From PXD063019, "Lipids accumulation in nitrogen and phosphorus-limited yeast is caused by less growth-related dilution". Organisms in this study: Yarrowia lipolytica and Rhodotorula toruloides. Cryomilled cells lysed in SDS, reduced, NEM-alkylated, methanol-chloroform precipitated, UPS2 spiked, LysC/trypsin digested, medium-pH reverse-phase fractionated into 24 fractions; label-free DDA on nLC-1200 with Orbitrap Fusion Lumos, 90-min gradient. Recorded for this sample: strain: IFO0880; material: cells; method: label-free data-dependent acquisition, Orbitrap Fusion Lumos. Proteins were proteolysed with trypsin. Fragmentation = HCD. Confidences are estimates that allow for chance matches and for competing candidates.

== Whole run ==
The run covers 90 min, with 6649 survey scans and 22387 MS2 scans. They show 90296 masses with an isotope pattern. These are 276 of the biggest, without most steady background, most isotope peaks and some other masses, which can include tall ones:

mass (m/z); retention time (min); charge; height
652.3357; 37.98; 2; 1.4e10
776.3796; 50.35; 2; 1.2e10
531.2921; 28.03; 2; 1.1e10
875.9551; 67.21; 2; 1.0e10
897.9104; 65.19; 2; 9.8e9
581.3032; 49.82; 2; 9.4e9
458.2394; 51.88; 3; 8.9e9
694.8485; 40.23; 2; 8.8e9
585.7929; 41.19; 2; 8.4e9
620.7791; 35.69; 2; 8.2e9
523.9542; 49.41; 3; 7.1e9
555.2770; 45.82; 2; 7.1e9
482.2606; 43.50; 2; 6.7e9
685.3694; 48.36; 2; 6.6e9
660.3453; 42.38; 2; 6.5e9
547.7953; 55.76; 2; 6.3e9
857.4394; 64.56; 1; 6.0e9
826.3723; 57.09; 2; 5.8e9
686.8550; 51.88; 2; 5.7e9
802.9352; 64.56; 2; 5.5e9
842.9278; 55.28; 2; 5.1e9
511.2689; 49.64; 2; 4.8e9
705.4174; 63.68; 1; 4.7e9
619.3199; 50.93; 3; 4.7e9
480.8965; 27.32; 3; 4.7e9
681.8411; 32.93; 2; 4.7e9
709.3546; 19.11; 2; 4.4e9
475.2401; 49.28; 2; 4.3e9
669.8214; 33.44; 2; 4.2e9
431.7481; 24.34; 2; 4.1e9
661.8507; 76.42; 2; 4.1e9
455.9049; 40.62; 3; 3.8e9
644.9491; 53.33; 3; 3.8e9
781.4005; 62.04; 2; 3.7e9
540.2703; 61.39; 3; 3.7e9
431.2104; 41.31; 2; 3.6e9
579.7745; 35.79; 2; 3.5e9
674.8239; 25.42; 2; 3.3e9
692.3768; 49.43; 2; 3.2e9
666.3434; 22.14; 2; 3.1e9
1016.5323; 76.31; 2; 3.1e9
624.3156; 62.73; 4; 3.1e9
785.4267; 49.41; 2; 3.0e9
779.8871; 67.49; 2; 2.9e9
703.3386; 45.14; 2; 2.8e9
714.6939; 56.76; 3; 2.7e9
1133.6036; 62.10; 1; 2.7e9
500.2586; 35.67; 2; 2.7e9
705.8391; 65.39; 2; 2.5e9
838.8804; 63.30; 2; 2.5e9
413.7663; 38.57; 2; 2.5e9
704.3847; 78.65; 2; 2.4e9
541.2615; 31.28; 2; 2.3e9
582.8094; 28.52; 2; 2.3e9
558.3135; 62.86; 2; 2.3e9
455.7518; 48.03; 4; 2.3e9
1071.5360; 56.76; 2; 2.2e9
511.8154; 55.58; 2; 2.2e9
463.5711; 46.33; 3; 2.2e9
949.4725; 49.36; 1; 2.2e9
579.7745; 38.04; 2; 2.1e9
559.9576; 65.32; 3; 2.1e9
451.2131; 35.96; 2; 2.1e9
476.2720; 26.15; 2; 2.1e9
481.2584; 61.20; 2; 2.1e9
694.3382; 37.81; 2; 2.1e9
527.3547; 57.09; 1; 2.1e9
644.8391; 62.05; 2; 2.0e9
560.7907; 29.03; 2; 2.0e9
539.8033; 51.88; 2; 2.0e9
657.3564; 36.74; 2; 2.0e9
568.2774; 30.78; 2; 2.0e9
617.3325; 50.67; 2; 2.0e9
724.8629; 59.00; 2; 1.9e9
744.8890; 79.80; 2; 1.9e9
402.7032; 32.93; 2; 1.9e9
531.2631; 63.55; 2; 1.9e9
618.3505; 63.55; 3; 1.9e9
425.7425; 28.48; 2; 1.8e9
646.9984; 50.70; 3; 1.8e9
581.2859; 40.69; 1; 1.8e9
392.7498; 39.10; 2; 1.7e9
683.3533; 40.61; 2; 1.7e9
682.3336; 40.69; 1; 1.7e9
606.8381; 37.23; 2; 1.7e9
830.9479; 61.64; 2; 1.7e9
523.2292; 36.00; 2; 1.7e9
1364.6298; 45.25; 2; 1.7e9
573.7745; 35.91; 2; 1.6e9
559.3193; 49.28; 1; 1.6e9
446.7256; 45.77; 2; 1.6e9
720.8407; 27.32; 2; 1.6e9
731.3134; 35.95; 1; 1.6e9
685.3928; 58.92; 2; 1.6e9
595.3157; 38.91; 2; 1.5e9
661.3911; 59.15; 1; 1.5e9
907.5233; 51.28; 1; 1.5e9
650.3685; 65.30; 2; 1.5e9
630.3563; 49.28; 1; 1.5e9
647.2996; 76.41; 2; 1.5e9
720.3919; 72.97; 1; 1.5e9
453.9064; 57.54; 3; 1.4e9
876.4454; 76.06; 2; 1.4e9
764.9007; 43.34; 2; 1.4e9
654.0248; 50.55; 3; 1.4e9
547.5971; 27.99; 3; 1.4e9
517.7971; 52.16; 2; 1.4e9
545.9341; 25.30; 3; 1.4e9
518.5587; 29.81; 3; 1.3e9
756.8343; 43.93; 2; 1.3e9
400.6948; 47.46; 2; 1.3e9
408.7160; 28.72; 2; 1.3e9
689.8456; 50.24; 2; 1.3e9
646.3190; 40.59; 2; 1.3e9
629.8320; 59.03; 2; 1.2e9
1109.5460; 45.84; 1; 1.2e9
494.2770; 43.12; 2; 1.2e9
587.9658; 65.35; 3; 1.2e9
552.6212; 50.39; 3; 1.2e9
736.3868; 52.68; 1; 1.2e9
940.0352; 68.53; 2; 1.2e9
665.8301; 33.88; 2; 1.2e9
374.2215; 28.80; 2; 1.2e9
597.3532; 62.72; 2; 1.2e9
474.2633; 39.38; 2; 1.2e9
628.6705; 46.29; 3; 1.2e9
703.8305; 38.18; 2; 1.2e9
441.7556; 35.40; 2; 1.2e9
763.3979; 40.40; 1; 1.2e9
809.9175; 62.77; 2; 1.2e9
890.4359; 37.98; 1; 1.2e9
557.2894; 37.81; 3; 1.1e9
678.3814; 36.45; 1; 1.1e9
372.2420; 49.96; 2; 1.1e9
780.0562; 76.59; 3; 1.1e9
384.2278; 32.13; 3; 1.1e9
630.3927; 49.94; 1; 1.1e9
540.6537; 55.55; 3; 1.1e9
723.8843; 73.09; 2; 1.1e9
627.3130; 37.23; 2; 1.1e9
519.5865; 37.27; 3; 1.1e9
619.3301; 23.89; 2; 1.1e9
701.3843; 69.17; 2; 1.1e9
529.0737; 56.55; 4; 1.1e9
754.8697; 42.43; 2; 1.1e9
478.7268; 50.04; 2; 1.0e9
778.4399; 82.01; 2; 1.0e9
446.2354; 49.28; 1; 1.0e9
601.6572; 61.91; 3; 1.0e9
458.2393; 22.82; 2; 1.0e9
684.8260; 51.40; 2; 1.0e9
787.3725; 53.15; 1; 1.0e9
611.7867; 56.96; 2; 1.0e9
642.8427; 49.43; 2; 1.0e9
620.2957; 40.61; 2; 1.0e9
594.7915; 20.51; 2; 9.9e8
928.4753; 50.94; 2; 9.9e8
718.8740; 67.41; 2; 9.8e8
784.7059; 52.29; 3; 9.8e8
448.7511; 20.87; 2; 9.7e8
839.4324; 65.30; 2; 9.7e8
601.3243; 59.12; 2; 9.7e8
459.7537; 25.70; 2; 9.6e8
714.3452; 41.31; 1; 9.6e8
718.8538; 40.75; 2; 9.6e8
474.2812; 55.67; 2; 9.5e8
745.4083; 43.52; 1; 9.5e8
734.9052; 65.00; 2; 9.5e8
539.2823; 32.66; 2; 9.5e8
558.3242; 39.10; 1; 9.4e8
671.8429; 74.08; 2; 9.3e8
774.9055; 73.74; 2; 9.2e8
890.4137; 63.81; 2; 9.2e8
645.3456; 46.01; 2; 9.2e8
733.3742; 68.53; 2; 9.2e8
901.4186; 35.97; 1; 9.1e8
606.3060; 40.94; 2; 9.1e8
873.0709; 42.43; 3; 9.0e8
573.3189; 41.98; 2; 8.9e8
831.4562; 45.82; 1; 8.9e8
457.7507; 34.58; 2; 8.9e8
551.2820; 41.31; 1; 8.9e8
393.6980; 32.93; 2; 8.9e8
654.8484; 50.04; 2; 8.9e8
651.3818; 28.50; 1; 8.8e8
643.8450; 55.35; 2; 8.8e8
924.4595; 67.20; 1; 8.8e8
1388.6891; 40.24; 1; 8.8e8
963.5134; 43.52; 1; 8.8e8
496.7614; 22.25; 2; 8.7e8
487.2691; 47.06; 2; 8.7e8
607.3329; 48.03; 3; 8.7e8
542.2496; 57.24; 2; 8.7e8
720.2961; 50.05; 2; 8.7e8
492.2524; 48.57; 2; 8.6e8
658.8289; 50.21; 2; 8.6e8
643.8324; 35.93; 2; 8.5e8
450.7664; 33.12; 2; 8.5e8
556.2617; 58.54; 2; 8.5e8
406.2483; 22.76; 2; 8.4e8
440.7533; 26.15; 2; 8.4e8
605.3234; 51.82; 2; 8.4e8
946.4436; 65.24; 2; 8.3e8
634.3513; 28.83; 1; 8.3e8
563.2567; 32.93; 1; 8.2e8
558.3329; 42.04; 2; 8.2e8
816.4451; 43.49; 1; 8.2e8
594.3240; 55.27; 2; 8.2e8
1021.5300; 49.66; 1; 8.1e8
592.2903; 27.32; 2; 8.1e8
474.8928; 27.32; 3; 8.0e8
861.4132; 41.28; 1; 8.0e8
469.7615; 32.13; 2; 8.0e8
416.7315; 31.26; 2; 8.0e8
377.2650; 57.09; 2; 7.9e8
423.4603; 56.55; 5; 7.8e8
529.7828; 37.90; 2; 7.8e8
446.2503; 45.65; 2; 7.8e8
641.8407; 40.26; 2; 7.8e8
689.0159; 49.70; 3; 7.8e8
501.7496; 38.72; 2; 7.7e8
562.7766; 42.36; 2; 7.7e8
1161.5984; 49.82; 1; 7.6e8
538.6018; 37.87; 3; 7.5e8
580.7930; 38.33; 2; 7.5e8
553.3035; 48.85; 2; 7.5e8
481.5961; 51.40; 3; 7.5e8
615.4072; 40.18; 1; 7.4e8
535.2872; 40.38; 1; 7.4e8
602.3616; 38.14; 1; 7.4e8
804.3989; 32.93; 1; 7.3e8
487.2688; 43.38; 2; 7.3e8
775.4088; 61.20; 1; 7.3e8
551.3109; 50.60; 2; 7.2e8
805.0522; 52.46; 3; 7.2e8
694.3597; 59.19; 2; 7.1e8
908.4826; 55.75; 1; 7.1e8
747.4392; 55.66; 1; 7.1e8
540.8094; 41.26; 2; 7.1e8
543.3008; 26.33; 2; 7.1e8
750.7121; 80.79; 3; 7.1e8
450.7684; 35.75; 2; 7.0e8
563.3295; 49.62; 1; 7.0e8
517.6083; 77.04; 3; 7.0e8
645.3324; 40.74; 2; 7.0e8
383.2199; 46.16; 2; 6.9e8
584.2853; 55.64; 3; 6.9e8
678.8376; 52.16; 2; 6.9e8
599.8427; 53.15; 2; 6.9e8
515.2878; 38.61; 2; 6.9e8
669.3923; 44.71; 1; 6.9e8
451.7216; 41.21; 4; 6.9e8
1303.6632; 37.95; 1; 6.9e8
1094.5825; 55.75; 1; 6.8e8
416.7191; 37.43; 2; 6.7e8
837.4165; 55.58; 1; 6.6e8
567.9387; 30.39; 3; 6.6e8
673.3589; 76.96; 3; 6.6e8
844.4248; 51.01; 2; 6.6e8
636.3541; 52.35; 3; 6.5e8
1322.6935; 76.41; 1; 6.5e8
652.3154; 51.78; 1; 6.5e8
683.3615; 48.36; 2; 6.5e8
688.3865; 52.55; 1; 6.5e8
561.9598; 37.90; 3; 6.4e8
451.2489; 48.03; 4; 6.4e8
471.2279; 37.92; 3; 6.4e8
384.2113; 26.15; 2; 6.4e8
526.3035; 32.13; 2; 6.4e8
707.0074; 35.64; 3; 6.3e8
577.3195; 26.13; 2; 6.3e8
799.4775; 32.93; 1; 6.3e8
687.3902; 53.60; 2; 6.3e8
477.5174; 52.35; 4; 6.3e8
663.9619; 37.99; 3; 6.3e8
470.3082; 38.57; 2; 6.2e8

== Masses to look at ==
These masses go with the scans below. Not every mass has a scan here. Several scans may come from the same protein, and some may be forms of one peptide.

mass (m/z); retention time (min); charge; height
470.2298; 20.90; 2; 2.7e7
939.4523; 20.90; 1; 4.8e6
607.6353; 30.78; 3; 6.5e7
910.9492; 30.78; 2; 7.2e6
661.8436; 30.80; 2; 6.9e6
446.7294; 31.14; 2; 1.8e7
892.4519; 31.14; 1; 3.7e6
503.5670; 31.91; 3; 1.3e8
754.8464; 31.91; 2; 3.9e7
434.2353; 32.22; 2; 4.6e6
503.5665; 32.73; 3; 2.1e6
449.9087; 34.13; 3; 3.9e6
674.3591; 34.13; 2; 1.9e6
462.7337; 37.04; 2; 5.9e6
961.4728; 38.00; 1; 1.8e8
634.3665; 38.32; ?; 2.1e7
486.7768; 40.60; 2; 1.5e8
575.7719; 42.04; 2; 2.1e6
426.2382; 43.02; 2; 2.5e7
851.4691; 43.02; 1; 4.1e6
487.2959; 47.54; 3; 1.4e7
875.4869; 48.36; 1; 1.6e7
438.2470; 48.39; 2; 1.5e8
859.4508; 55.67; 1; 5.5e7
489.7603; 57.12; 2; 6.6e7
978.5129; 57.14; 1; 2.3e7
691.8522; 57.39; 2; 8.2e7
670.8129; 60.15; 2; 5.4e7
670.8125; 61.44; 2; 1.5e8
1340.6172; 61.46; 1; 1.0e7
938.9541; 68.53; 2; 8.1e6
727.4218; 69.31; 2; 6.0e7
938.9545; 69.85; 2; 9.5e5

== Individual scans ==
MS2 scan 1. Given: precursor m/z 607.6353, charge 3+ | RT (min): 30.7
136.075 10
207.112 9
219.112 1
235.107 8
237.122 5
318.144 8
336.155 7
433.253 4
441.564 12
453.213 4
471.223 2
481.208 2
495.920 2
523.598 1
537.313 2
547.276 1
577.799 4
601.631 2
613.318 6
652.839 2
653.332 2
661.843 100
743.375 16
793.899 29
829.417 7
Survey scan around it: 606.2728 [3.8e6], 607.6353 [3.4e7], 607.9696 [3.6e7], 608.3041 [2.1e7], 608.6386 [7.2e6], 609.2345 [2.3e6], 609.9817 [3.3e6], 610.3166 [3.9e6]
Shortlist: {"YATYPASSDTARPAPPR": 0.99}
Annotation:
immonium Y 136.075
a2 207.112
b2 235.107
b3-H2O 318.144
b3 336.155
y8++ 433.253
b4-H2O 481.208
y14+++ 495.920
y5 537.313
y11++ 577.799
precursor-H2O+++ 601.631
y12++ 613.318
y13-H2O++ 652.839
y13-NH3++ 653.332
y13++ 661.843
y14++ 743.375
y15++ 793.899
y16++ 829.417

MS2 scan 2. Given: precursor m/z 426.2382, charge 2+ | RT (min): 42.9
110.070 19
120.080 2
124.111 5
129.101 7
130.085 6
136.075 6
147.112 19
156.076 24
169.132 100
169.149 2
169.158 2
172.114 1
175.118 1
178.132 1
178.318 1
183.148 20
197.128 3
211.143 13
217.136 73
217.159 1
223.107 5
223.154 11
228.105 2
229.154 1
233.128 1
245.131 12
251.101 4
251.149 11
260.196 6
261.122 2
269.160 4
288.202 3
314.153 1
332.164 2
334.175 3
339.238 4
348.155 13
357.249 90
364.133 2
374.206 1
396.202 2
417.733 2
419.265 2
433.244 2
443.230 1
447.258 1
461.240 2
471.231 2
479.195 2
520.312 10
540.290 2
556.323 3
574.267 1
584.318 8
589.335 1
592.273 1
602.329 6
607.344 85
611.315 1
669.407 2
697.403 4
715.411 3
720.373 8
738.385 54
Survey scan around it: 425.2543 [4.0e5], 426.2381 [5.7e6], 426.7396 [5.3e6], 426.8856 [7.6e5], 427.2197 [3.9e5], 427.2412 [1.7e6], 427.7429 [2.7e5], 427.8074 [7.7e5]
Shortlist: {"LMSYPIK": 0.99}
Annotation:
y1-H2O 129.101
y1-NH3 130.085
immonium Y 136.075
y1 147.112
PI-CO internal 183.148
PI internal 211.143
a2 217.136
SY-CO internal 223.107
YP-CO internal 233.128
b2 245.131
SY internal 251.101
y2 260.196
YP internal 261.122
b3-H2O 314.153
b3 332.164
y3-H2O 339.238
SYP internal 348.155
y3 357.249
YPI internal 374.206
SYPI internal 461.240
MSYP internal 479.195
y4 520.312
b5-H2O 574.267
y5-H2O 589.335
b5 592.273
y5 607.344
y6-H2O 720.373
y6 738.385

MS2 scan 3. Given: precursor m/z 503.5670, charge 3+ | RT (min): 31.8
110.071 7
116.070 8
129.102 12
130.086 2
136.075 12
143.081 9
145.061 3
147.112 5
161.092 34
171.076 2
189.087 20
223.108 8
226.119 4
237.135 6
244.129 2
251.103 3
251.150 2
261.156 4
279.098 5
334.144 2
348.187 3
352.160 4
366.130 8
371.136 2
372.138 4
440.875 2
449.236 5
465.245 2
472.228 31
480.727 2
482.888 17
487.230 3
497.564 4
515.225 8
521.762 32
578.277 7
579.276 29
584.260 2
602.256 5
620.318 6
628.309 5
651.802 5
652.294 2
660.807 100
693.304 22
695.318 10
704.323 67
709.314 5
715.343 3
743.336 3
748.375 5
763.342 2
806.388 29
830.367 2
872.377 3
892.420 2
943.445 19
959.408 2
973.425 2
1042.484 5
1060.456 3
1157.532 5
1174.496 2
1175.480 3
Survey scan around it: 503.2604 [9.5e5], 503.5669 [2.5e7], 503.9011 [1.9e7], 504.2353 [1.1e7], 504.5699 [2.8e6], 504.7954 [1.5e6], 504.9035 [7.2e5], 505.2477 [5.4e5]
Shortlist: {"TSYDVHIDETSNK": 0.99}
Annotation:
immonium H 110.071
y1-H2O 129.102
y1-NH3 130.086
immonium Y 136.075
y1 147.112
a2 161.092
b2-H2O 171.076
b2 189.087
SY-CO internal 223.108
VH internal 237.135
y2-NH3 244.129
SY internal 251.103
HI internal 251.150
y2 261.156
YD internal 279.098
b3-H2O 334.144
y3 348.187
DVH internal 352.160
SYD internal 366.130
y11+++ 440.875
y4 449.236
DVHI internal 465.245
y8++ 472.228
precursor-H2O+++ 497.564
YDVH internal 515.225
y9++ 521.762
y5 578.277
y10++ 579.276
y11-H2O++ 651.802
y11-NH3++ 652.294
y11++ 660.807
y6 693.304
y12-H2O++ 695.318
y12++ 704.323
y7 806.388
y8 943.445
b9 1060.456
y10 1157.532

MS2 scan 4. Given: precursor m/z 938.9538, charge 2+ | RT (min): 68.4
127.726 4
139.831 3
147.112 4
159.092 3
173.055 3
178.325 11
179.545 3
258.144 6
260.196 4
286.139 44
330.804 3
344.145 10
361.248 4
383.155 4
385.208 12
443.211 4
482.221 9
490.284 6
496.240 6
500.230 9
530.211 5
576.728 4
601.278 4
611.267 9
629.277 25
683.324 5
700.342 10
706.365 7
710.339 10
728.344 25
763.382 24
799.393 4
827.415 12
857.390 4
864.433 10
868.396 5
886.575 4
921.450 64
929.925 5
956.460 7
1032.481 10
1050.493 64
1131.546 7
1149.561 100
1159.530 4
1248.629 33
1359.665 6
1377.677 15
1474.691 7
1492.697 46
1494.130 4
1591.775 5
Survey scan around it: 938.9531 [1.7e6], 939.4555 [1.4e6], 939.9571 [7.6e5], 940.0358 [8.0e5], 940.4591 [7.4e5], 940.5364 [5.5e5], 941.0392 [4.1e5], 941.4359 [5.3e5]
Shortlist: {"DGLVDEVVEGTGSEETIK": 0.99}
Annotation:
y1 147.112
b2 173.055
a3 258.144
y2 260.196
b3 286.139
VDE internal 344.145
y3 361.248
b4 385.208
VDEV internal 443.211
b5-H2O 482.221
y4 490.284
b5 500.230
a6 601.278
b6-H2O 611.267
b6 629.277
y6 706.365
b7-H2O 710.339
b7 728.344
y7 763.382
b8 827.415
y8 864.433
y9 921.450
b9 956.460
y10-H2O 1032.481
y10 1050.493
y11-H2O 1131.546
y11 1149.561
y12 1248.629
y13-H2O 1359.665
y13 1377.677
y14-H2O 1474.691
y14 1492.697
y15 1591.775

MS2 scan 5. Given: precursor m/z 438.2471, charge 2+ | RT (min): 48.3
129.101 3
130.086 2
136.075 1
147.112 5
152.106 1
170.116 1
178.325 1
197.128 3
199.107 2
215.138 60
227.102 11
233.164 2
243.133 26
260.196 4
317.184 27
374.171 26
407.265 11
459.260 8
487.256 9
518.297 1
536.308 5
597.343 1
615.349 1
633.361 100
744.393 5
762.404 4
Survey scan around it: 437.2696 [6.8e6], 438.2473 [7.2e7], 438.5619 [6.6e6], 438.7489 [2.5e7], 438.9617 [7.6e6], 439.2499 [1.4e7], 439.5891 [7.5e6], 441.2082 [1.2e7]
Shortlist: {"LEPEFIK": 0.99}
Annotation:
y1-H2O 129.101
y1-NH3 130.086
y1 147.112
EP-CO internal 199.107
a2 215.138
EP internal 227.102
b2 243.133
y2 260.196
y5++ 317.184
PEF internal 374.171
y3 407.265
PEFI internal 487.256
y4-H2O 518.297
y4 536.308
y5-H2O 615.349
y5 633.361
y6-H2O 744.393
y6 762.404

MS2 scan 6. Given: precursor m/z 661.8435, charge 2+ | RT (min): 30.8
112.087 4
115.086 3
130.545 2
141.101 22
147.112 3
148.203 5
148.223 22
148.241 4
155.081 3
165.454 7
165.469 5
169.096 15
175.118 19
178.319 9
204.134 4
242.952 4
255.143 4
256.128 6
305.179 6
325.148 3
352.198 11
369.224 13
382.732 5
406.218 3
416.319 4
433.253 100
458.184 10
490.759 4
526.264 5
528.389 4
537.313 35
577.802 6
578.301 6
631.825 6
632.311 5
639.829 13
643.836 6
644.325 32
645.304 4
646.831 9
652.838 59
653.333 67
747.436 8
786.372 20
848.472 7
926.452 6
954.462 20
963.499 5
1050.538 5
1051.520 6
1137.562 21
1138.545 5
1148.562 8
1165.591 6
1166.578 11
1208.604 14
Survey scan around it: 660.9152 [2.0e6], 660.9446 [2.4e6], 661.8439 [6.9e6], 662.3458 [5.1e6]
Against scan 1, the neutral mass is about 498.21 Da lighter. The two peak together, so the shorter may have broken off the longer in the ion source. The peaks in common include scan 1's y5, y8++ and y11++.
Shortlist: {"PASSDTARPAPPR": 0.99}
Annotation:
immonium R-NH3 112.087
a2 141.101
b2 169.096
y1 175.118
y2-NH3 255.143
b3 256.128
b4-H2O 325.148
y3-NH3 352.198
y3 369.224
y7++ 382.732
y8++ 433.253
b5 458.184
y9++ 490.759
b11++ 526.264
y5 537.313
y11++ 577.802
y11++ iso1 578.301
precursor-H2O++ 652.838
precursor-NH3++ 653.333
y7-NH3 747.436
b8 786.372
y8-NH3 848.472
b10 954.462
y9-NH3 963.499
y10-NH3 1050.538
b11 1051.520
y11-NH3 1137.562
b12 1148.562
y12-NH3 1208.604

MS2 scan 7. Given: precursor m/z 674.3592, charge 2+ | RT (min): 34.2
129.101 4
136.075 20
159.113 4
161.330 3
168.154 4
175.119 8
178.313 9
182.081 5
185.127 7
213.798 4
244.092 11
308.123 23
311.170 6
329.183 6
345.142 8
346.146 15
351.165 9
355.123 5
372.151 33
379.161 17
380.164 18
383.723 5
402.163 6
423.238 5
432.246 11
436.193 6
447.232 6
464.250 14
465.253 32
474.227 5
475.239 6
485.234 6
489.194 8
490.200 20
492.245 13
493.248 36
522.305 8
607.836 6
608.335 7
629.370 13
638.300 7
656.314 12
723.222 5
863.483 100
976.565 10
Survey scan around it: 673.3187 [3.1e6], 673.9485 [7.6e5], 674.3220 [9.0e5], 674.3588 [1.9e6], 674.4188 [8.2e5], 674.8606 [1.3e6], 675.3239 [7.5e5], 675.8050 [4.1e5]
Shortlist: {"DQQLPHGVVGAAR": 0.99}
Annotation:
y1 175.119
b2 244.092
b3-NH3 355.123
b3 372.151
y8++ 383.723
y9++ 432.246
b4 485.234
y12-NH3++ 608.335
y7 629.370
y9 863.483
y10 976.565

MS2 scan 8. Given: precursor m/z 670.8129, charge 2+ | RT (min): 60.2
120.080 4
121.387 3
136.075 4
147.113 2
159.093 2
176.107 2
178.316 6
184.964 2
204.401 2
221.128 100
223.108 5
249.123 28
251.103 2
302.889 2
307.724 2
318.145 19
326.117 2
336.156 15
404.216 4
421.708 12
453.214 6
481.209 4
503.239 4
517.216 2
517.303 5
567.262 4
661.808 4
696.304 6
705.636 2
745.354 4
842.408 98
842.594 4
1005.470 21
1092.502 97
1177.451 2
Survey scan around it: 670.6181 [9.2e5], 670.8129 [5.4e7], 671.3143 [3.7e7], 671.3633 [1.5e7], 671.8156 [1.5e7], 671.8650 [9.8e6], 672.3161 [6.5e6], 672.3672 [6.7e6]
Shortlist: {"TFSYPC[+125.0477]LQEK": 0.99}
Annotation:
immonium F 120.080
immonium Y 136.075
y1 147.113
a2 221.128
SY-CO internal 223.108
b2 249.123
SY internal 251.103
b3-H2O 318.145
PC[+125.0477] internal 326.117
b3 336.156
y3 404.216
y6++ 421.708
b4-H2O 481.209
y7++ 503.239
y4 517.303
PC[+125.0477]LQ internal 567.262
precursor-H2O++ 661.808
PC[+125.0477]LQE internal 696.304
y5 745.354
y6 842.408
y7 1005.470
y8 1092.502

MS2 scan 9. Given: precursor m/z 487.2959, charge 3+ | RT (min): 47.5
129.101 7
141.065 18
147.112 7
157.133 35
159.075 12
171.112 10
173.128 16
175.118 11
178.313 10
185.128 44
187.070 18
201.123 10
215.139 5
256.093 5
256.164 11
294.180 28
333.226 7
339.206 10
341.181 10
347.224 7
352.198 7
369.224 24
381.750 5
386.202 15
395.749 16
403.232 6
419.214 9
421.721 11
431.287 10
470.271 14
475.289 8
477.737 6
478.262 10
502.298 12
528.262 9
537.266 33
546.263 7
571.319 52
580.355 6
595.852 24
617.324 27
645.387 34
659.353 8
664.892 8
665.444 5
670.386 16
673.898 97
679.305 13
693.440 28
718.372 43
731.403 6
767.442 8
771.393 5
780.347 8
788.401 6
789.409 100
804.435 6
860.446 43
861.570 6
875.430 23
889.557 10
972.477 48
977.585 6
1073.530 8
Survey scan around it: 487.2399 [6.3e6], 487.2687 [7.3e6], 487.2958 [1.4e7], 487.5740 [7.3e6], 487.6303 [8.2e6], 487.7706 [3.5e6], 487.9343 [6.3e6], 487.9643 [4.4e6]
Shortlist: {"LGVGRPLPVTTPPR": 0.99}
Annotation:
b2 171.112
y1 175.118
b7++ 347.224
y3-NH3 352.198
y3 369.224
b8++ 395.749
y4 470.271
y5 571.319
b6 580.355
y11++ 595.852
y12++ 645.387
y13-H2O++ 664.892
a7 665.444
y6 670.386
y13++ 673.898
b7 693.440
y7 767.442
a9 861.570
b9 889.557
Likely interfering peptide: ADSLTPSELHDFK, charge 3, m/z 487.24; its peaks: y1 147.112, b2 187.070, y2 294.180, y4 546.263, y5 659.353, y7 875.430, y8 972.477, y9 1073.530

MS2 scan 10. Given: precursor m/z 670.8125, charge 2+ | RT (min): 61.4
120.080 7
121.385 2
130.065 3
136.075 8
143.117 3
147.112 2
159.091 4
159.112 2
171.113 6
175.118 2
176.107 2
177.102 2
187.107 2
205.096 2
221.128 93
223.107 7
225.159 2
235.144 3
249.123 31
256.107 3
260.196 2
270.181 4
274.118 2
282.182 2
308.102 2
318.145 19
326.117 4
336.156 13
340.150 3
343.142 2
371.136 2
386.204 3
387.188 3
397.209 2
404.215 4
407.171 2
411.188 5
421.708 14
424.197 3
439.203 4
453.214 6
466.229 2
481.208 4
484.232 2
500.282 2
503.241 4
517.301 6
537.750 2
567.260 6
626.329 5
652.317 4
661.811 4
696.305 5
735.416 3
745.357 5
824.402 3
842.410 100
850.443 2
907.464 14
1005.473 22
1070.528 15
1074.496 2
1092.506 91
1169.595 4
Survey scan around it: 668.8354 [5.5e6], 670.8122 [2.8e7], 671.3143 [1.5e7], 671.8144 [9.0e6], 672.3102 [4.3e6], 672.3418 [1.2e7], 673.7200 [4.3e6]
The same precursor as scan 8. Shared peaks include that scan's y3, y4, y5, y6, y6++, y7, y7++ and y8.
Shortlist: {"TFSYPC[+125.0477]LQEK": 0.99}
Annotation:
immonium F 120.080
immonium Y 136.075
y1 147.112
a2 221.128
b2 249.123
b3-H2O 318.145
PC[+125.0477] internal 326.117
b3 336.156
y3-H2O 386.204
y3-NH3 387.188
y3 404.215
y6++ 421.708
PC[+125.0477]L internal 439.203
b4-H2O 481.208
y7++ 503.241
y4 517.301
y8-H2O++ 537.750
PC[+125.0477]LQ internal 567.260
precursor-H2O++ 661.811
PC[+125.0477]LQE internal 696.305
y5 745.357
y6-H2O 824.402
y6 842.410
y7 1005.473
y8-H2O 1074.496
y8 1092.506

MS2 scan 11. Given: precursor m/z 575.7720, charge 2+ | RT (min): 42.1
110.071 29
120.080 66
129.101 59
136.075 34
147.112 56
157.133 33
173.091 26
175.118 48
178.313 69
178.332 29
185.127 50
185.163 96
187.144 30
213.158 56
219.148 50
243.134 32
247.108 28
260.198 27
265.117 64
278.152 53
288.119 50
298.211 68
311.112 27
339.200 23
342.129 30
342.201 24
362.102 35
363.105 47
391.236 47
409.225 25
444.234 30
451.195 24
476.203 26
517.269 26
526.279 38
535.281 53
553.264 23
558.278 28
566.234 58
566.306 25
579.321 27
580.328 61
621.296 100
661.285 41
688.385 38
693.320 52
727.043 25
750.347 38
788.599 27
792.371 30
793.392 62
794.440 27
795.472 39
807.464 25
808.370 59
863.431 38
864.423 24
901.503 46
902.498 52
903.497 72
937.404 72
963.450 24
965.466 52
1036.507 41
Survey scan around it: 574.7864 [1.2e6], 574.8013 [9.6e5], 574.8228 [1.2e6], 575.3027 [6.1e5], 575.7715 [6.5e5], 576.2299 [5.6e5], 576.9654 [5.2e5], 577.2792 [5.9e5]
Shortlist: {"TGELEPDSFR": 0.90}
Annotation:
immonium F 120.080
y1 175.118
b3 288.119
y3 409.225
y5 621.296
y6 750.347
y7 863.431

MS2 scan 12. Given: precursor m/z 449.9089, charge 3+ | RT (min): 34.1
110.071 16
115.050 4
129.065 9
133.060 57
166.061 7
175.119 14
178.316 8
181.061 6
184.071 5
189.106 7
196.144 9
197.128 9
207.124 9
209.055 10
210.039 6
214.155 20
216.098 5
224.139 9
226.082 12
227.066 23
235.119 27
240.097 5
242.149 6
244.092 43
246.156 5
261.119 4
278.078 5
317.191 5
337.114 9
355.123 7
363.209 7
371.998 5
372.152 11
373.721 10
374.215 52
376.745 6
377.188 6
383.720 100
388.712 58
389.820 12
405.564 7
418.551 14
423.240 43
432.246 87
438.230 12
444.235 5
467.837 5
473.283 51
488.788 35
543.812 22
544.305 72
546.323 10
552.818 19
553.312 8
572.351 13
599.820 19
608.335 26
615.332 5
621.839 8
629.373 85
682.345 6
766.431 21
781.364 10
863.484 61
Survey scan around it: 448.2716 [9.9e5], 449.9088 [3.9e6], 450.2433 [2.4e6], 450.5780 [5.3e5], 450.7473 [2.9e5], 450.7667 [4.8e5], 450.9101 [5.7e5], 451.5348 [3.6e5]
The same neutral mass as scan 7, in a different charge state and at about the same time. The peaks in common include that scan's b2, b3, y1, y7, y8++, y9 and y9++.
Shortlist: {"DQQLPHGVVGAAR": 0.99}
Annotation:
immonium H 110.071
GA internal 129.065
y1 175.119
PH-CO internal 207.124
QL-CO internal 214.155
a2 216.098
b2-H2O 226.082
b2-NH3 227.066
PH internal 235.119
QL internal 242.149
b2 244.092
y2 246.156
y3 317.191
b3-NH3 355.123
b3 372.152
y4 374.215
y8++ 383.720
y9++ 432.246
precursor-NH3+++ 444.235
y5 473.283
y10++ 488.788
y11-NH3++ 544.305
y11++ 552.818
y6 572.351
y12-NH3++ 608.335
y7 629.373
y8 766.431
y9 863.484

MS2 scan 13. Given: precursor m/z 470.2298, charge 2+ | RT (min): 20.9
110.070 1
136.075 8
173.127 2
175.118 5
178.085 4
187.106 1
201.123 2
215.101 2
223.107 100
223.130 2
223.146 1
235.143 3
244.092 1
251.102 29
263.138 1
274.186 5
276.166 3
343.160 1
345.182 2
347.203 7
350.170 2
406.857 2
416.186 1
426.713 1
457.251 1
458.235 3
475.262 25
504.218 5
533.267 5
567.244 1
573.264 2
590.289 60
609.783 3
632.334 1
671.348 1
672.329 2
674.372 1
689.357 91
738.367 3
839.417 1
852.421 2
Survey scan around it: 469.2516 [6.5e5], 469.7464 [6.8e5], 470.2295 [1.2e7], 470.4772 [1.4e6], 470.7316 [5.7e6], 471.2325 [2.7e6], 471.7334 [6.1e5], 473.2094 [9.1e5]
Shortlist: {"SYVDQATR": 0.99}
Annotation:
immonium Y 136.075
y1 175.118
VD-CO internal 187.106
VD internal 215.101
a2 223.107
YV-CO internal 235.143
DQ internal 244.092
b2 251.102
YV internal 263.138
y2 276.166
VDQ internal 343.160
y6++ 345.182
y3 347.203
b3 350.170
y7++ 426.713
y4-H2O 457.251
y4-NH3 458.235
y4 475.262
y5-NH3 573.264
y5 590.289
y6-H2O 671.348
y6-NH3 672.329
y6 689.357
y7 852.421

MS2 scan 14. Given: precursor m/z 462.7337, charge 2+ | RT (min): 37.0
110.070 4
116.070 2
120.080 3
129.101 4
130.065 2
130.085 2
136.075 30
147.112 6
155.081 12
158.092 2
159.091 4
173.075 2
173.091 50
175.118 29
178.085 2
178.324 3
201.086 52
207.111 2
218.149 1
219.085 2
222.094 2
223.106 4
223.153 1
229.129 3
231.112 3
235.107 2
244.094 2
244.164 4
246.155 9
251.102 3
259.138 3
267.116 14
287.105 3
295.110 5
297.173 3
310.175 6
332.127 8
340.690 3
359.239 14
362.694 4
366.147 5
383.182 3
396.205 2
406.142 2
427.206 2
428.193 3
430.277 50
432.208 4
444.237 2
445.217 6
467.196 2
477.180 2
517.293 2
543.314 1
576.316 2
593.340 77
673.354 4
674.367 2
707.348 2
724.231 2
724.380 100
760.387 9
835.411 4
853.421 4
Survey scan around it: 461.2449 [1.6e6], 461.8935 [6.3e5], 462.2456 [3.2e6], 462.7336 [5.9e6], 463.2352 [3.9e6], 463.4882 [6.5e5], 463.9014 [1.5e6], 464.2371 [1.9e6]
Shortlist: {"AEMYAIAR": 0.99}
Annotation:
immonium Y 136.075
y1-NH3 158.092
a2 173.091
y1 175.118
b2 201.086
YA-CO internal 207.111
y2-NH3 229.129
YA internal 235.107
y2 246.155
MY-CO internal 267.116
MY internal 295.110
y5++ 297.173
b3 332.127
y3 359.239
y6++ 362.694
MYA internal 366.147
y4 430.277
b4-H2O 477.180
y5-NH3 576.316
y5 593.340
y6-NH3 707.348
y6 724.380
y7-H2O 835.411
y7 853.421

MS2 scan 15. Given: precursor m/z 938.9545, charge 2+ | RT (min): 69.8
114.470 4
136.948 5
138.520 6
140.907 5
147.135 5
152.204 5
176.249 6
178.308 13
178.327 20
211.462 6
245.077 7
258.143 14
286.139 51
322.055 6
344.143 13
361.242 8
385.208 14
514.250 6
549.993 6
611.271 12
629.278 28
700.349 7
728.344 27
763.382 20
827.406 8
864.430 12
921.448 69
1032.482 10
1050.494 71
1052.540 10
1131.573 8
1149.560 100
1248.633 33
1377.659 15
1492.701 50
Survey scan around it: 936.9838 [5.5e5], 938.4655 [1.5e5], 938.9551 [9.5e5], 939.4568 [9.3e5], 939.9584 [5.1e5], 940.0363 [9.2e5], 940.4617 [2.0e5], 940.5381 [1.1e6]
Same precursor as scan 4. Recurring here: scan 4's y7, y8, y9, y10, y11, y12, y13 and y14.
Shortlist: {"DGLVDEVVEGTGSEETIK": 0.99}
Annotation:
DE internal 245.077
a3 258.143
b3 286.139
VDE internal 344.143
y3 361.242
b4 385.208
b6-H2O 611.271
b6 629.278
a7 700.349
b7 728.344
y7 763.382
b8 827.406
y8 864.430
y9 921.448
y10-H2O 1032.482
y10 1050.494
y11 1149.560
y12 1248.633
y13 1377.659
y14 1492.701

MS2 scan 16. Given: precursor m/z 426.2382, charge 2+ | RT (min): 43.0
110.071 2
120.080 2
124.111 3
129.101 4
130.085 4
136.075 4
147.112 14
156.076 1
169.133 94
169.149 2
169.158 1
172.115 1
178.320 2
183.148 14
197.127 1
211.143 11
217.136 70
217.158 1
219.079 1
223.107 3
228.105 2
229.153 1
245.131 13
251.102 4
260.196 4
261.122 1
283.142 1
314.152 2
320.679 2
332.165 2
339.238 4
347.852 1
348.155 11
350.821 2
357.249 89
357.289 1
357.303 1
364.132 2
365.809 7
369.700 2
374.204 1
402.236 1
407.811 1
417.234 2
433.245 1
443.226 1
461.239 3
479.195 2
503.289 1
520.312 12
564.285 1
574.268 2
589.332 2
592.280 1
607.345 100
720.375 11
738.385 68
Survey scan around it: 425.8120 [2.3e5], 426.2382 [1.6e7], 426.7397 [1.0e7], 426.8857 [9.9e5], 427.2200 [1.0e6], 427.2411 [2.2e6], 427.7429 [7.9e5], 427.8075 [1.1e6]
The same precursor as scan 2 and at about the same time. Shared peaks include scan 2's b3, b5, y1, y2, y3, y4, y5 and y6.
Shortlist: {"LMSYPIK": 0.99}
Annotation:
y1-H2O 129.101
y1-NH3 130.085
immonium Y 136.075
y1 147.112
PI-CO internal 183.148
PI internal 211.143
a2 217.136
MS internal 219.079
SY-CO internal 223.107
b2 245.131
SY internal 251.102
y2 260.196
YP internal 261.122
b3-H2O 314.152
b3 332.165
y3-H2O 339.238
SYP internal 348.155
y3 357.249
y6++ 369.700
YPI internal 374.204
precursor-H2O++ 417.234
SYPI internal 461.239
MSYP internal 479.195
y4-NH3 503.289
y4 520.312
a5 564.285
b5-H2O 574.268
y5-H2O 589.332
b5 592.280
y5 607.345
y6-H2O 720.375
y6 738.385

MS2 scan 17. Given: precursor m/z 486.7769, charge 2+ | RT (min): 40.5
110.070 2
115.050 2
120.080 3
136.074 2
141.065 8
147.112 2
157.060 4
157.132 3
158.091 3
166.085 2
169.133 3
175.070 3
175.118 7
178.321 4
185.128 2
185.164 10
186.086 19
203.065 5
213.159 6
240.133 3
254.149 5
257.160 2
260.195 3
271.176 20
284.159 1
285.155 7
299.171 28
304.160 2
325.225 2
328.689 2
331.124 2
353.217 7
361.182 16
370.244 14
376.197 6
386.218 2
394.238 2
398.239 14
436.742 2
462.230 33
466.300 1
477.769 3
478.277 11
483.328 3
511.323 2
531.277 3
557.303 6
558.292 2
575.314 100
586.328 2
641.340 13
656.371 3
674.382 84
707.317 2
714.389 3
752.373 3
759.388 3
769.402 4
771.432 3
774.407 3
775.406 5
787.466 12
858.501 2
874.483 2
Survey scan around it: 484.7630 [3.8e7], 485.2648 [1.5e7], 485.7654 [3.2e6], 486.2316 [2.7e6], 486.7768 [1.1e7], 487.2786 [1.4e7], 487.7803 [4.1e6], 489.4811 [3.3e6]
Shortlist: {"GGALVLTGER": 0.99}
Annotation:
b2 115.050
AL-CO internal 157.132
a3 158.091
y1 175.118
AL internal 185.128
LV-CO internal 185.164
b3 186.086
LV internal 213.159
a4 271.176
b4 299.171
y2 304.160
y6-H2O++ 328.689
y3 361.182
a5 370.244
y7++ 394.238
b5 398.239
y4 462.230
precursor-H2O++ 477.769
a6 483.328
b6 511.323
y5-H2O 557.303
y5-NH3 558.292
y5 575.314
y6-H2O 656.371
y6 674.382
y7 787.466
y8 858.501

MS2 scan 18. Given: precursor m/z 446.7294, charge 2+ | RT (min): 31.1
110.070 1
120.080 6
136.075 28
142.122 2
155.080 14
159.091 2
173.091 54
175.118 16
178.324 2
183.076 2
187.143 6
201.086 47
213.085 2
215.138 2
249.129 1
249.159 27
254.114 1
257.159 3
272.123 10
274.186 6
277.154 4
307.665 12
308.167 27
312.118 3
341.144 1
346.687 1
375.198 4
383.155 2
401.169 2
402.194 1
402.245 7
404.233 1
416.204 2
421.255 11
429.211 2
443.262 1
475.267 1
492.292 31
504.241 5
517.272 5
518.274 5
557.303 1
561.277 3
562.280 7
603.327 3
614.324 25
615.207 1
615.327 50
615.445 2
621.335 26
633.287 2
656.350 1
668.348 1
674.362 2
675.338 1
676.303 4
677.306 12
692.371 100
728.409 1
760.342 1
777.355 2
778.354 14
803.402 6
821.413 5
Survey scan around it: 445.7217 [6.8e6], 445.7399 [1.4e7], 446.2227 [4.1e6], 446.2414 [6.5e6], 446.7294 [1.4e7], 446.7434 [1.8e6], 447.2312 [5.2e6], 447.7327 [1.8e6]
Shortlist: {"AEAEAFVR": 0.99}
Annotation:
immonium F 120.080
a2 173.091
y1 175.118
b2-H2O 183.076
b2 201.086
b3-H2O 254.114
y2-NH3 257.159
b3 272.123
y2 274.186
y6++ 346.687
b4-H2O 383.155
b4 401.169
y3 421.255
y4-NH3 475.267
y4 492.292
y5-H2O 603.327
y5 621.335
y6-H2O 674.362
y6-NH3 675.338
y6 692.371
y7-H2O 803.402
y7 821.413
Likely interfering peptide: ITDWAER, charge 2, m/z 445.72; its peaks: b2 215.138, y3 375.198, y4 561.277, y5 676.303, y6 777.355

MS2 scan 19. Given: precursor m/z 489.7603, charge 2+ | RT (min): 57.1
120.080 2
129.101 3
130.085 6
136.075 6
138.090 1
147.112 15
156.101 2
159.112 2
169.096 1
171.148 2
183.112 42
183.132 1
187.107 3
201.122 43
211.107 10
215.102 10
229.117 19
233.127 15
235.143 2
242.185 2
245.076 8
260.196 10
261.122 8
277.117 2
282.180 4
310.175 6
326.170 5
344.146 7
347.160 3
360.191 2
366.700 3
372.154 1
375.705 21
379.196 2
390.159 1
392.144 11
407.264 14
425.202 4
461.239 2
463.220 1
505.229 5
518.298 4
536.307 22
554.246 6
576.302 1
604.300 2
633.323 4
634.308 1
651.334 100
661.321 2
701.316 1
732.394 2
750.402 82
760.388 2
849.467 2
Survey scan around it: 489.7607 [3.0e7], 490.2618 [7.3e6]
Shortlist: {"EVVDEFLK": 0.99}
Annotation:
immonium F 120.080
y1-H2O 129.101
y1-NH3 130.085
y1 147.112
VD-CO internal 187.107
a2 201.122
b2-H2O 211.107
VD internal 215.102
b2 229.117
y2-H2O 242.185
DE internal 245.076
y2 260.196
EF internal 277.117
b3-H2O 310.175
y5++ 326.170
VDE internal 344.146
y6-H2O++ 366.700
y6++ 375.705
DEF internal 392.144
y3 407.264
b4-H2O 425.202
DEFL internal 505.229
y4-H2O 518.298
y4 536.307
b5-H2O 554.246
y5-H2O 633.323
y5-NH3 634.308
y5 651.334
b6-H2O 701.316
y6-H2O 732.394
y6 750.402
y7 849.467

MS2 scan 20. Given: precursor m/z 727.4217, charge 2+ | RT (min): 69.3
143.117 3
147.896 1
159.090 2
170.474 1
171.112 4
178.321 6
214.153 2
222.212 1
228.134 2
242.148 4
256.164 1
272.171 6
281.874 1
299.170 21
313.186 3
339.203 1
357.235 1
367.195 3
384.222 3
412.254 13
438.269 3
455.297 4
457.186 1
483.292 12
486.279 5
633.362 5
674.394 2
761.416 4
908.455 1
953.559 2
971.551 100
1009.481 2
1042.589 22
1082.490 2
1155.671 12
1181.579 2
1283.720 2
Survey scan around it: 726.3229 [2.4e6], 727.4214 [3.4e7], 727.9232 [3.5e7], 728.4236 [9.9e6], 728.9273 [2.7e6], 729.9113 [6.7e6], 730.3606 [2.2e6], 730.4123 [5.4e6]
Shortlist: {"AVQLAPLSETGVLR": 0.90}
Annotation:
a2 143.117
b2 171.112
QL-CO internal 214.153
VQ internal 228.134
QL internal 242.148
b3 299.170
QLA internal 313.186
b4 412.254
a5 455.297
b5 483.292
y9++ 486.279
y12-H2O++ 633.362
y7 761.416
y9 971.551
y10 1042.589
y11 1155.671
y12 1283.720

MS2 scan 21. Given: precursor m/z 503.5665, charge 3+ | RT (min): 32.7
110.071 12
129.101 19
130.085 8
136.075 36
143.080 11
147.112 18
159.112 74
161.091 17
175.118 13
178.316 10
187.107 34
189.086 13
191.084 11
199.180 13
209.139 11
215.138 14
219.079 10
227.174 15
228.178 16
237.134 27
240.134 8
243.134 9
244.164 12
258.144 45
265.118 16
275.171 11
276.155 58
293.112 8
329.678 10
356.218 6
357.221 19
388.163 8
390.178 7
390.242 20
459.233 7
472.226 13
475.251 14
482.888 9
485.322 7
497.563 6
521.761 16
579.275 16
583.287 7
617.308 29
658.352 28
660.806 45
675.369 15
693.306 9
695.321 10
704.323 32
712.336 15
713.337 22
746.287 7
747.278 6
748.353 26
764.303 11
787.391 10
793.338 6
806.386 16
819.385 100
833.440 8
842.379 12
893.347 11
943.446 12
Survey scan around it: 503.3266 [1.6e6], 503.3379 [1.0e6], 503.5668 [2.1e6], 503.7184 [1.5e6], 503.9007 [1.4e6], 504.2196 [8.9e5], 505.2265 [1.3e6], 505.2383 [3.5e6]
The same precursor as scan 3. Recurring here: scan 3's y6, y7, y8, y8++, y9++, y10++, y11++ and y12++.
Shortlist: {"TSYDVHIDETSNK": 0.99}
Annotation:
immonium H 110.071
y1-H2O 129.101
y1-NH3 130.085
immonium Y 136.075
y1 147.112
a2 161.091
b2 189.086
y8++ 472.226
precursor-H2O+++ 497.563
y9++ 521.761
y10++ 579.275
y11++ 660.806
y6 693.306
y12-H2O++ 695.321
y12++ 704.323
y7 806.386
y8 943.446

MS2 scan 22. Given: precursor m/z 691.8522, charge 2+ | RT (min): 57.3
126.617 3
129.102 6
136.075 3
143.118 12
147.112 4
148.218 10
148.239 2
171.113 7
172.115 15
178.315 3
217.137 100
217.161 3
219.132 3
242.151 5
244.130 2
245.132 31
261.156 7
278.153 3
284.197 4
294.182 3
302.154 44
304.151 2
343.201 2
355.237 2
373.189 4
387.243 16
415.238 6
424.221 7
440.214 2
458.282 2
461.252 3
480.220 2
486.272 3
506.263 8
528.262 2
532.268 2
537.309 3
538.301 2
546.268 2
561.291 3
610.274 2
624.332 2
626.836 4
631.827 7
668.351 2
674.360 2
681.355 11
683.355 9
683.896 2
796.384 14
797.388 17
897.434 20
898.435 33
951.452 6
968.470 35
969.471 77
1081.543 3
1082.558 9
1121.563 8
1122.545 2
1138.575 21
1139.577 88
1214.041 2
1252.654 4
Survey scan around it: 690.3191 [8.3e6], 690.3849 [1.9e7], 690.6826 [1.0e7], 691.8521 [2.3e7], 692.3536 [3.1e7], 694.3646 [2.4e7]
Shortlist: {"MIGIATDGSLYNK": 0.99}
Annotation:
y1-H2O 129.102
immonium Y 136.075
IG-CO internal 143.118
y1 147.112
IG internal 171.113
a2 217.137
GIA internal 242.151
y2-NH3 244.130
b2 245.132
y2 261.156
IGI internal 284.197
b3 302.154
IGIA internal 355.237
a4 387.243
b4 415.238
y3 424.221
y8-H2O++ 440.214
a5 458.282
b5 486.272
y10-H2O++ 532.268
y4 537.309
y5 624.332
y6 681.355
y7 796.384
y8 897.434
y9-NH3 951.452
y9 968.470
y10 1081.543
y11-NH3 1121.563
b11 1122.545
y11 1138.575

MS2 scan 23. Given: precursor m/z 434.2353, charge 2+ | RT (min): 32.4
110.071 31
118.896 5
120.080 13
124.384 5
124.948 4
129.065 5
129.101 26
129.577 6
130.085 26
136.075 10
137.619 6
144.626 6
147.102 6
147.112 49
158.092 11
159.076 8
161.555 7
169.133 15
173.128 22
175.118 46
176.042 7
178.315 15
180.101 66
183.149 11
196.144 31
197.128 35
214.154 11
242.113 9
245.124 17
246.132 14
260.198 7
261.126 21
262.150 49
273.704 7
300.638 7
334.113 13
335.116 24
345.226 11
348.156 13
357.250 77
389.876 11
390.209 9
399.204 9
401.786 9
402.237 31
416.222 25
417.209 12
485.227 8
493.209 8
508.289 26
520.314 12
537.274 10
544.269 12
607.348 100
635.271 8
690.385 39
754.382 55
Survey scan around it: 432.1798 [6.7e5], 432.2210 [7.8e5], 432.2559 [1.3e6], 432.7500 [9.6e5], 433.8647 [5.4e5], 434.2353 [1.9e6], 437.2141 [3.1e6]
Compared with scan 2, the neutral mass is about 15.99 Da heavier. Recurring here: scan 2's y1, y2, y3, y4 and y5. Moved by the same mass: scan 2's b2 to 261.126, b3 to 348.156, y6 to 754.382.
Shortlist: {"LM[+15.9949]SYPIK": 0.99}
Annotation:
y1-H2O 129.101
y1-NH3 130.085
immonium Y 136.075
y1 147.112
b2-CH4SO 197.128
y2 260.198
b2 261.126
b3 348.156
y3 357.250
precursor-CH4SO++ 402.237
b4-H2O 493.209
y4 520.314
y5 607.348
y6-CH4SO 690.385
y6 754.382

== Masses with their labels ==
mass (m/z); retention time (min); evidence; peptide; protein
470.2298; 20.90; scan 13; SYVDQATR; Phosphotransferase (A0A0K3C5R0)
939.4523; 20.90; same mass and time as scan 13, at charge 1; SYVDQATR; Phosphotransferase (A0A0K3C5R0)
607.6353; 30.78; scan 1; YATYPASSDTARPAPPR; HECT-like Ubiquitin-conjugating enzyme (E2)-binding-domain containing protein (A0A2S9ZWU9)
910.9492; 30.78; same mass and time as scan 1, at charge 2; YATYPASSDTARPAPPR; HECT-like Ubiquitin-conjugating enzyme (E2)-binding-domain containing protein (A0A2S9ZWU9)
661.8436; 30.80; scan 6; PASSDTARPAPPR; HECT-like Ubiquitin-conjugating enzyme (E2)-binding-domain containing protein (A0A2S9ZWU9)
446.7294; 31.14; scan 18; AEAEAFVR; Ribonuclease H (A0A2T0A7G3)
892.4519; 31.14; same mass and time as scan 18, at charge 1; AEAEAFVR; Ribonuclease H (A0A2T0A7G3)
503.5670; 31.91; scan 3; TSYDVHIDETSNK; Phosphotransferase (A0A0K3C5R0)
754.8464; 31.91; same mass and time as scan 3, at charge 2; TSYDVHIDETSNK; Phosphotransferase (A0A0K3C5R0)
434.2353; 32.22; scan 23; LM[+15.9949]SYPIK; BY PROTMAP: gi|472581809|gb|EMS19524.1| enoyl-CoA hydratase/isomerase family protein [Rhodosporidium toruloides NP11] gi|647402545|emb|CDR48778.1| RHTO0S20e01200g1_1 [Rhodosporidium toruloides] (A0A0K3CUH6)
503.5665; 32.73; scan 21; TSYDVHIDETSNK; Phosphotransferase (A0A0K3C5R0)
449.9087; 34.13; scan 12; DQQLPHGVVGAAR; HECT-like Ubiquitin-conjugating enzyme (E2)-binding-domain containing protein (A0A2S9ZWU9)
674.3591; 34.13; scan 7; DQQLPHGVVGAAR; HECT-like Ubiquitin-conjugating enzyme (E2)-binding-domain containing protein (A0A2S9ZWU9)
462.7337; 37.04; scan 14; AEMYAIAR; a variant or close relative of Ribonuclease H (A0A2T0A7G3)
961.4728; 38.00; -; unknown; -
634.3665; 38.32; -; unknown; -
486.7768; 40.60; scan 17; GGALVLTGER; BY PROTMAP: gi|472581809|gb|EMS19524.1| enoyl-CoA hydratase/isomerase family protein [Rhodosporidium toruloides NP11] gi|647402545|emb|CDR48778.1| RHTO0S20e01200g1_1 [Rhodosporidium toruloides] (A0A0K3CUH6)
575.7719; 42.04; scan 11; TGELEPDSFR; BY PROTMAP: gi|472583813|gb|EMS21437.1| carnitine O-acetyltransferase [Rhodosporidium toruloides NP11] gi|647402230|emb|CDR48512.1| RHTO0S18e01684g1_1 [Rhodosporidium toruloides] (A0A0K3C9K2)
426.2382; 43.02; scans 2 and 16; LMSYPIK; BY PROTMAP: gi|472581809|gb|EMS19524.1| enoyl-CoA hydratase/isomerase family protein [Rhodosporidium toruloides NP11] gi|647402545|emb|CDR48778.1| RHTO0S20e01200g1_1 [Rhodosporidium toruloides] (A0A0K3CUH6)
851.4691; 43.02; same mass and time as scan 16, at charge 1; LMSYPIK; BY PROTMAP: gi|472581809|gb|EMS19524.1| enoyl-CoA hydratase/isomerase family protein [Rhodosporidium toruloides NP11] gi|647402545|emb|CDR48778.1| RHTO0S20e01200g1_1 [Rhodosporidium toruloides] (A0A0K3CUH6)
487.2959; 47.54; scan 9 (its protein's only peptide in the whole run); LGVGRPLPVTTPPR; BY PROTMAP: gi|472587257|gb|EMS24756.1| ABC transporter [Rhodosporidium toruloides NP11] gi|647401184|emb|CDR47255.1| RHTO0S14e01134g1_1 [Rhodosporidium toruloides] (A0A0K3CA36) (rests on one peptide)
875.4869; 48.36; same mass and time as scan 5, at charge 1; LEPEFIK; BY PROTMAP: gi|472581809|gb|EMS19524.1| enoyl-CoA hydratase/isomerase family protein [Rhodosporidium toruloides NP11] gi|647402545|emb|CDR48778.1| RHTO0S20e01200g1_1 [Rhodosporidium toruloides] (A0A0K3CUH6)
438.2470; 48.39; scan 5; LEPEFIK; BY PROTMAP: gi|472581809|gb|EMS19524.1| enoyl-CoA hydratase/isomerase family protein [Rhodosporidium toruloides NP11] gi|647402545|emb|CDR48778.1| RHTO0S20e01200g1_1 [Rhodosporidium toruloides] (A0A0K3CUH6)
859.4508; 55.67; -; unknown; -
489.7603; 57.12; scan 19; EVVDEFLK; BY PROTMAP: gi|472583813|gb|EMS21437.1| carnitine O-acetyltransferase [Rhodosporidium toruloides NP11] gi|647402230|emb|CDR48512.1| RHTO0S18e01684g1_1 [Rhodosporidium toruloides] (A0A0K3C9K2)
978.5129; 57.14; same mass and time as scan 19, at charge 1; EVVDEFLK; BY PROTMAP: gi|472583813|gb|EMS21437.1| carnitine O-acetyltransferase [Rhodosporidium toruloides NP11] gi|647402230|emb|CDR48512.1| RHTO0S18e01684g1_1 [Rhodosporidium toruloides] (A0A0K3C9K2)
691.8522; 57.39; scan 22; MIGIATDGSLYNK; Phosphotransferase (A0A0K3C5R0)
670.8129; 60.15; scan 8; TFSYPC[+125.0477]LQEK; Phosphotransferase (A0A0K3C5R0)
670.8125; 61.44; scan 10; TFSYPC[+125.0477]LQEK; Phosphotransferase (A0A0K3C5R0)
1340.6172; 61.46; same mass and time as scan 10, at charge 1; TFSYPC[+125.0477]LQEK; Phosphotransferase (A0A0K3C5R0)
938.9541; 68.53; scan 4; DGLVDEVVEGTGSEETIK; BY PROTMAP: gi|472581809|gb|EMS19524.1| enoyl-CoA hydratase/isomerase family protein [Rhodosporidium toruloides NP11] gi|647402545|emb|CDR48778.1| RHTO0S20e01200g1_1 [Rhodosporidium toruloides] (A0A0K3CUH6)
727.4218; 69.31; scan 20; AVQLAPLSETGVLR; BY PROTMAP: gi|472581809|gb|EMS19524.1| enoyl-CoA hydratase/isomerase family protein [Rhodosporidium toruloides NP11] gi|647402545|emb|CDR48778.1| RHTO0S20e01200g1_1 [Rhodosporidium toruloides] (A0A0K3CUH6)
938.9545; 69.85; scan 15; DGLVDEVVEGTGSEETIK; BY PROTMAP: gi|472581809|gb|EMS19524.1| enoyl-CoA hydratase/isomerase family protein [Rhodosporidium toruloides NP11] gi|647402545|emb|CDR48778.1| RHTO0S20e01200g1_1 [Rhodosporidium toruloides] (A0A0K3CUH6)

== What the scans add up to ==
- Scans 1, 6, 7 and 12: 3 peptides of HECT-like Ubiquitin-conjugating enzyme (E2)-binding-domain containing protein (AAT19DRAFT_11460, A0A2S9ZWU9). These scans cover residues 315-327 and 985-1001 of its 1144 residues.
- Scans 2, 4, 5, 15, 16, 17, 20 and 23: 5 peptides of BY PROTMAP: gi|472581809|gb|EMS19524.1| enoyl-CoA hydratase/isomerase family protein [Rhodosporidium toruloides NP11] gi|647402545|emb|CDR48778.1| RHTO0S20e01200g1_1 [Rhodosporidium toruloides] (FGENESH: predicted gene_15.48, A0A0K3CUH6). These scans cover residues 40-46, 71-80, 113-119, 197-214 and 220-233 of its 278 residues.
- Scans 3, 8, 10, 13, 21 and 22: 4 peptides of Phosphotransferase (FGENESH: predicted gene_2.69, A0A0K3C5R0). These scans cover residues 197-206, 261-268, 322-334 and 458-470 of its 525 residues.
- Scans 11 and 19: 2 peptides of BY PROTMAP: gi|472583813|gb|EMS21437.1| carnitine O-acetyltransferase [Rhodosporidium toruloides NP11] gi|647402230|emb|CDR48512.1| RHTO0S18e01684g1_1 [Rhodosporidium toruloides] (FGENESH: predicted gene_4.66, A0A0K3C9K2). These scans cover residues 64-71 and 148-157 of its 754 residues.
- Scans 14 and 18: 2 peptides of Ribonuclease H (AAT19DRAFT_15433, A0A2T0A7G3) or of its close relatives.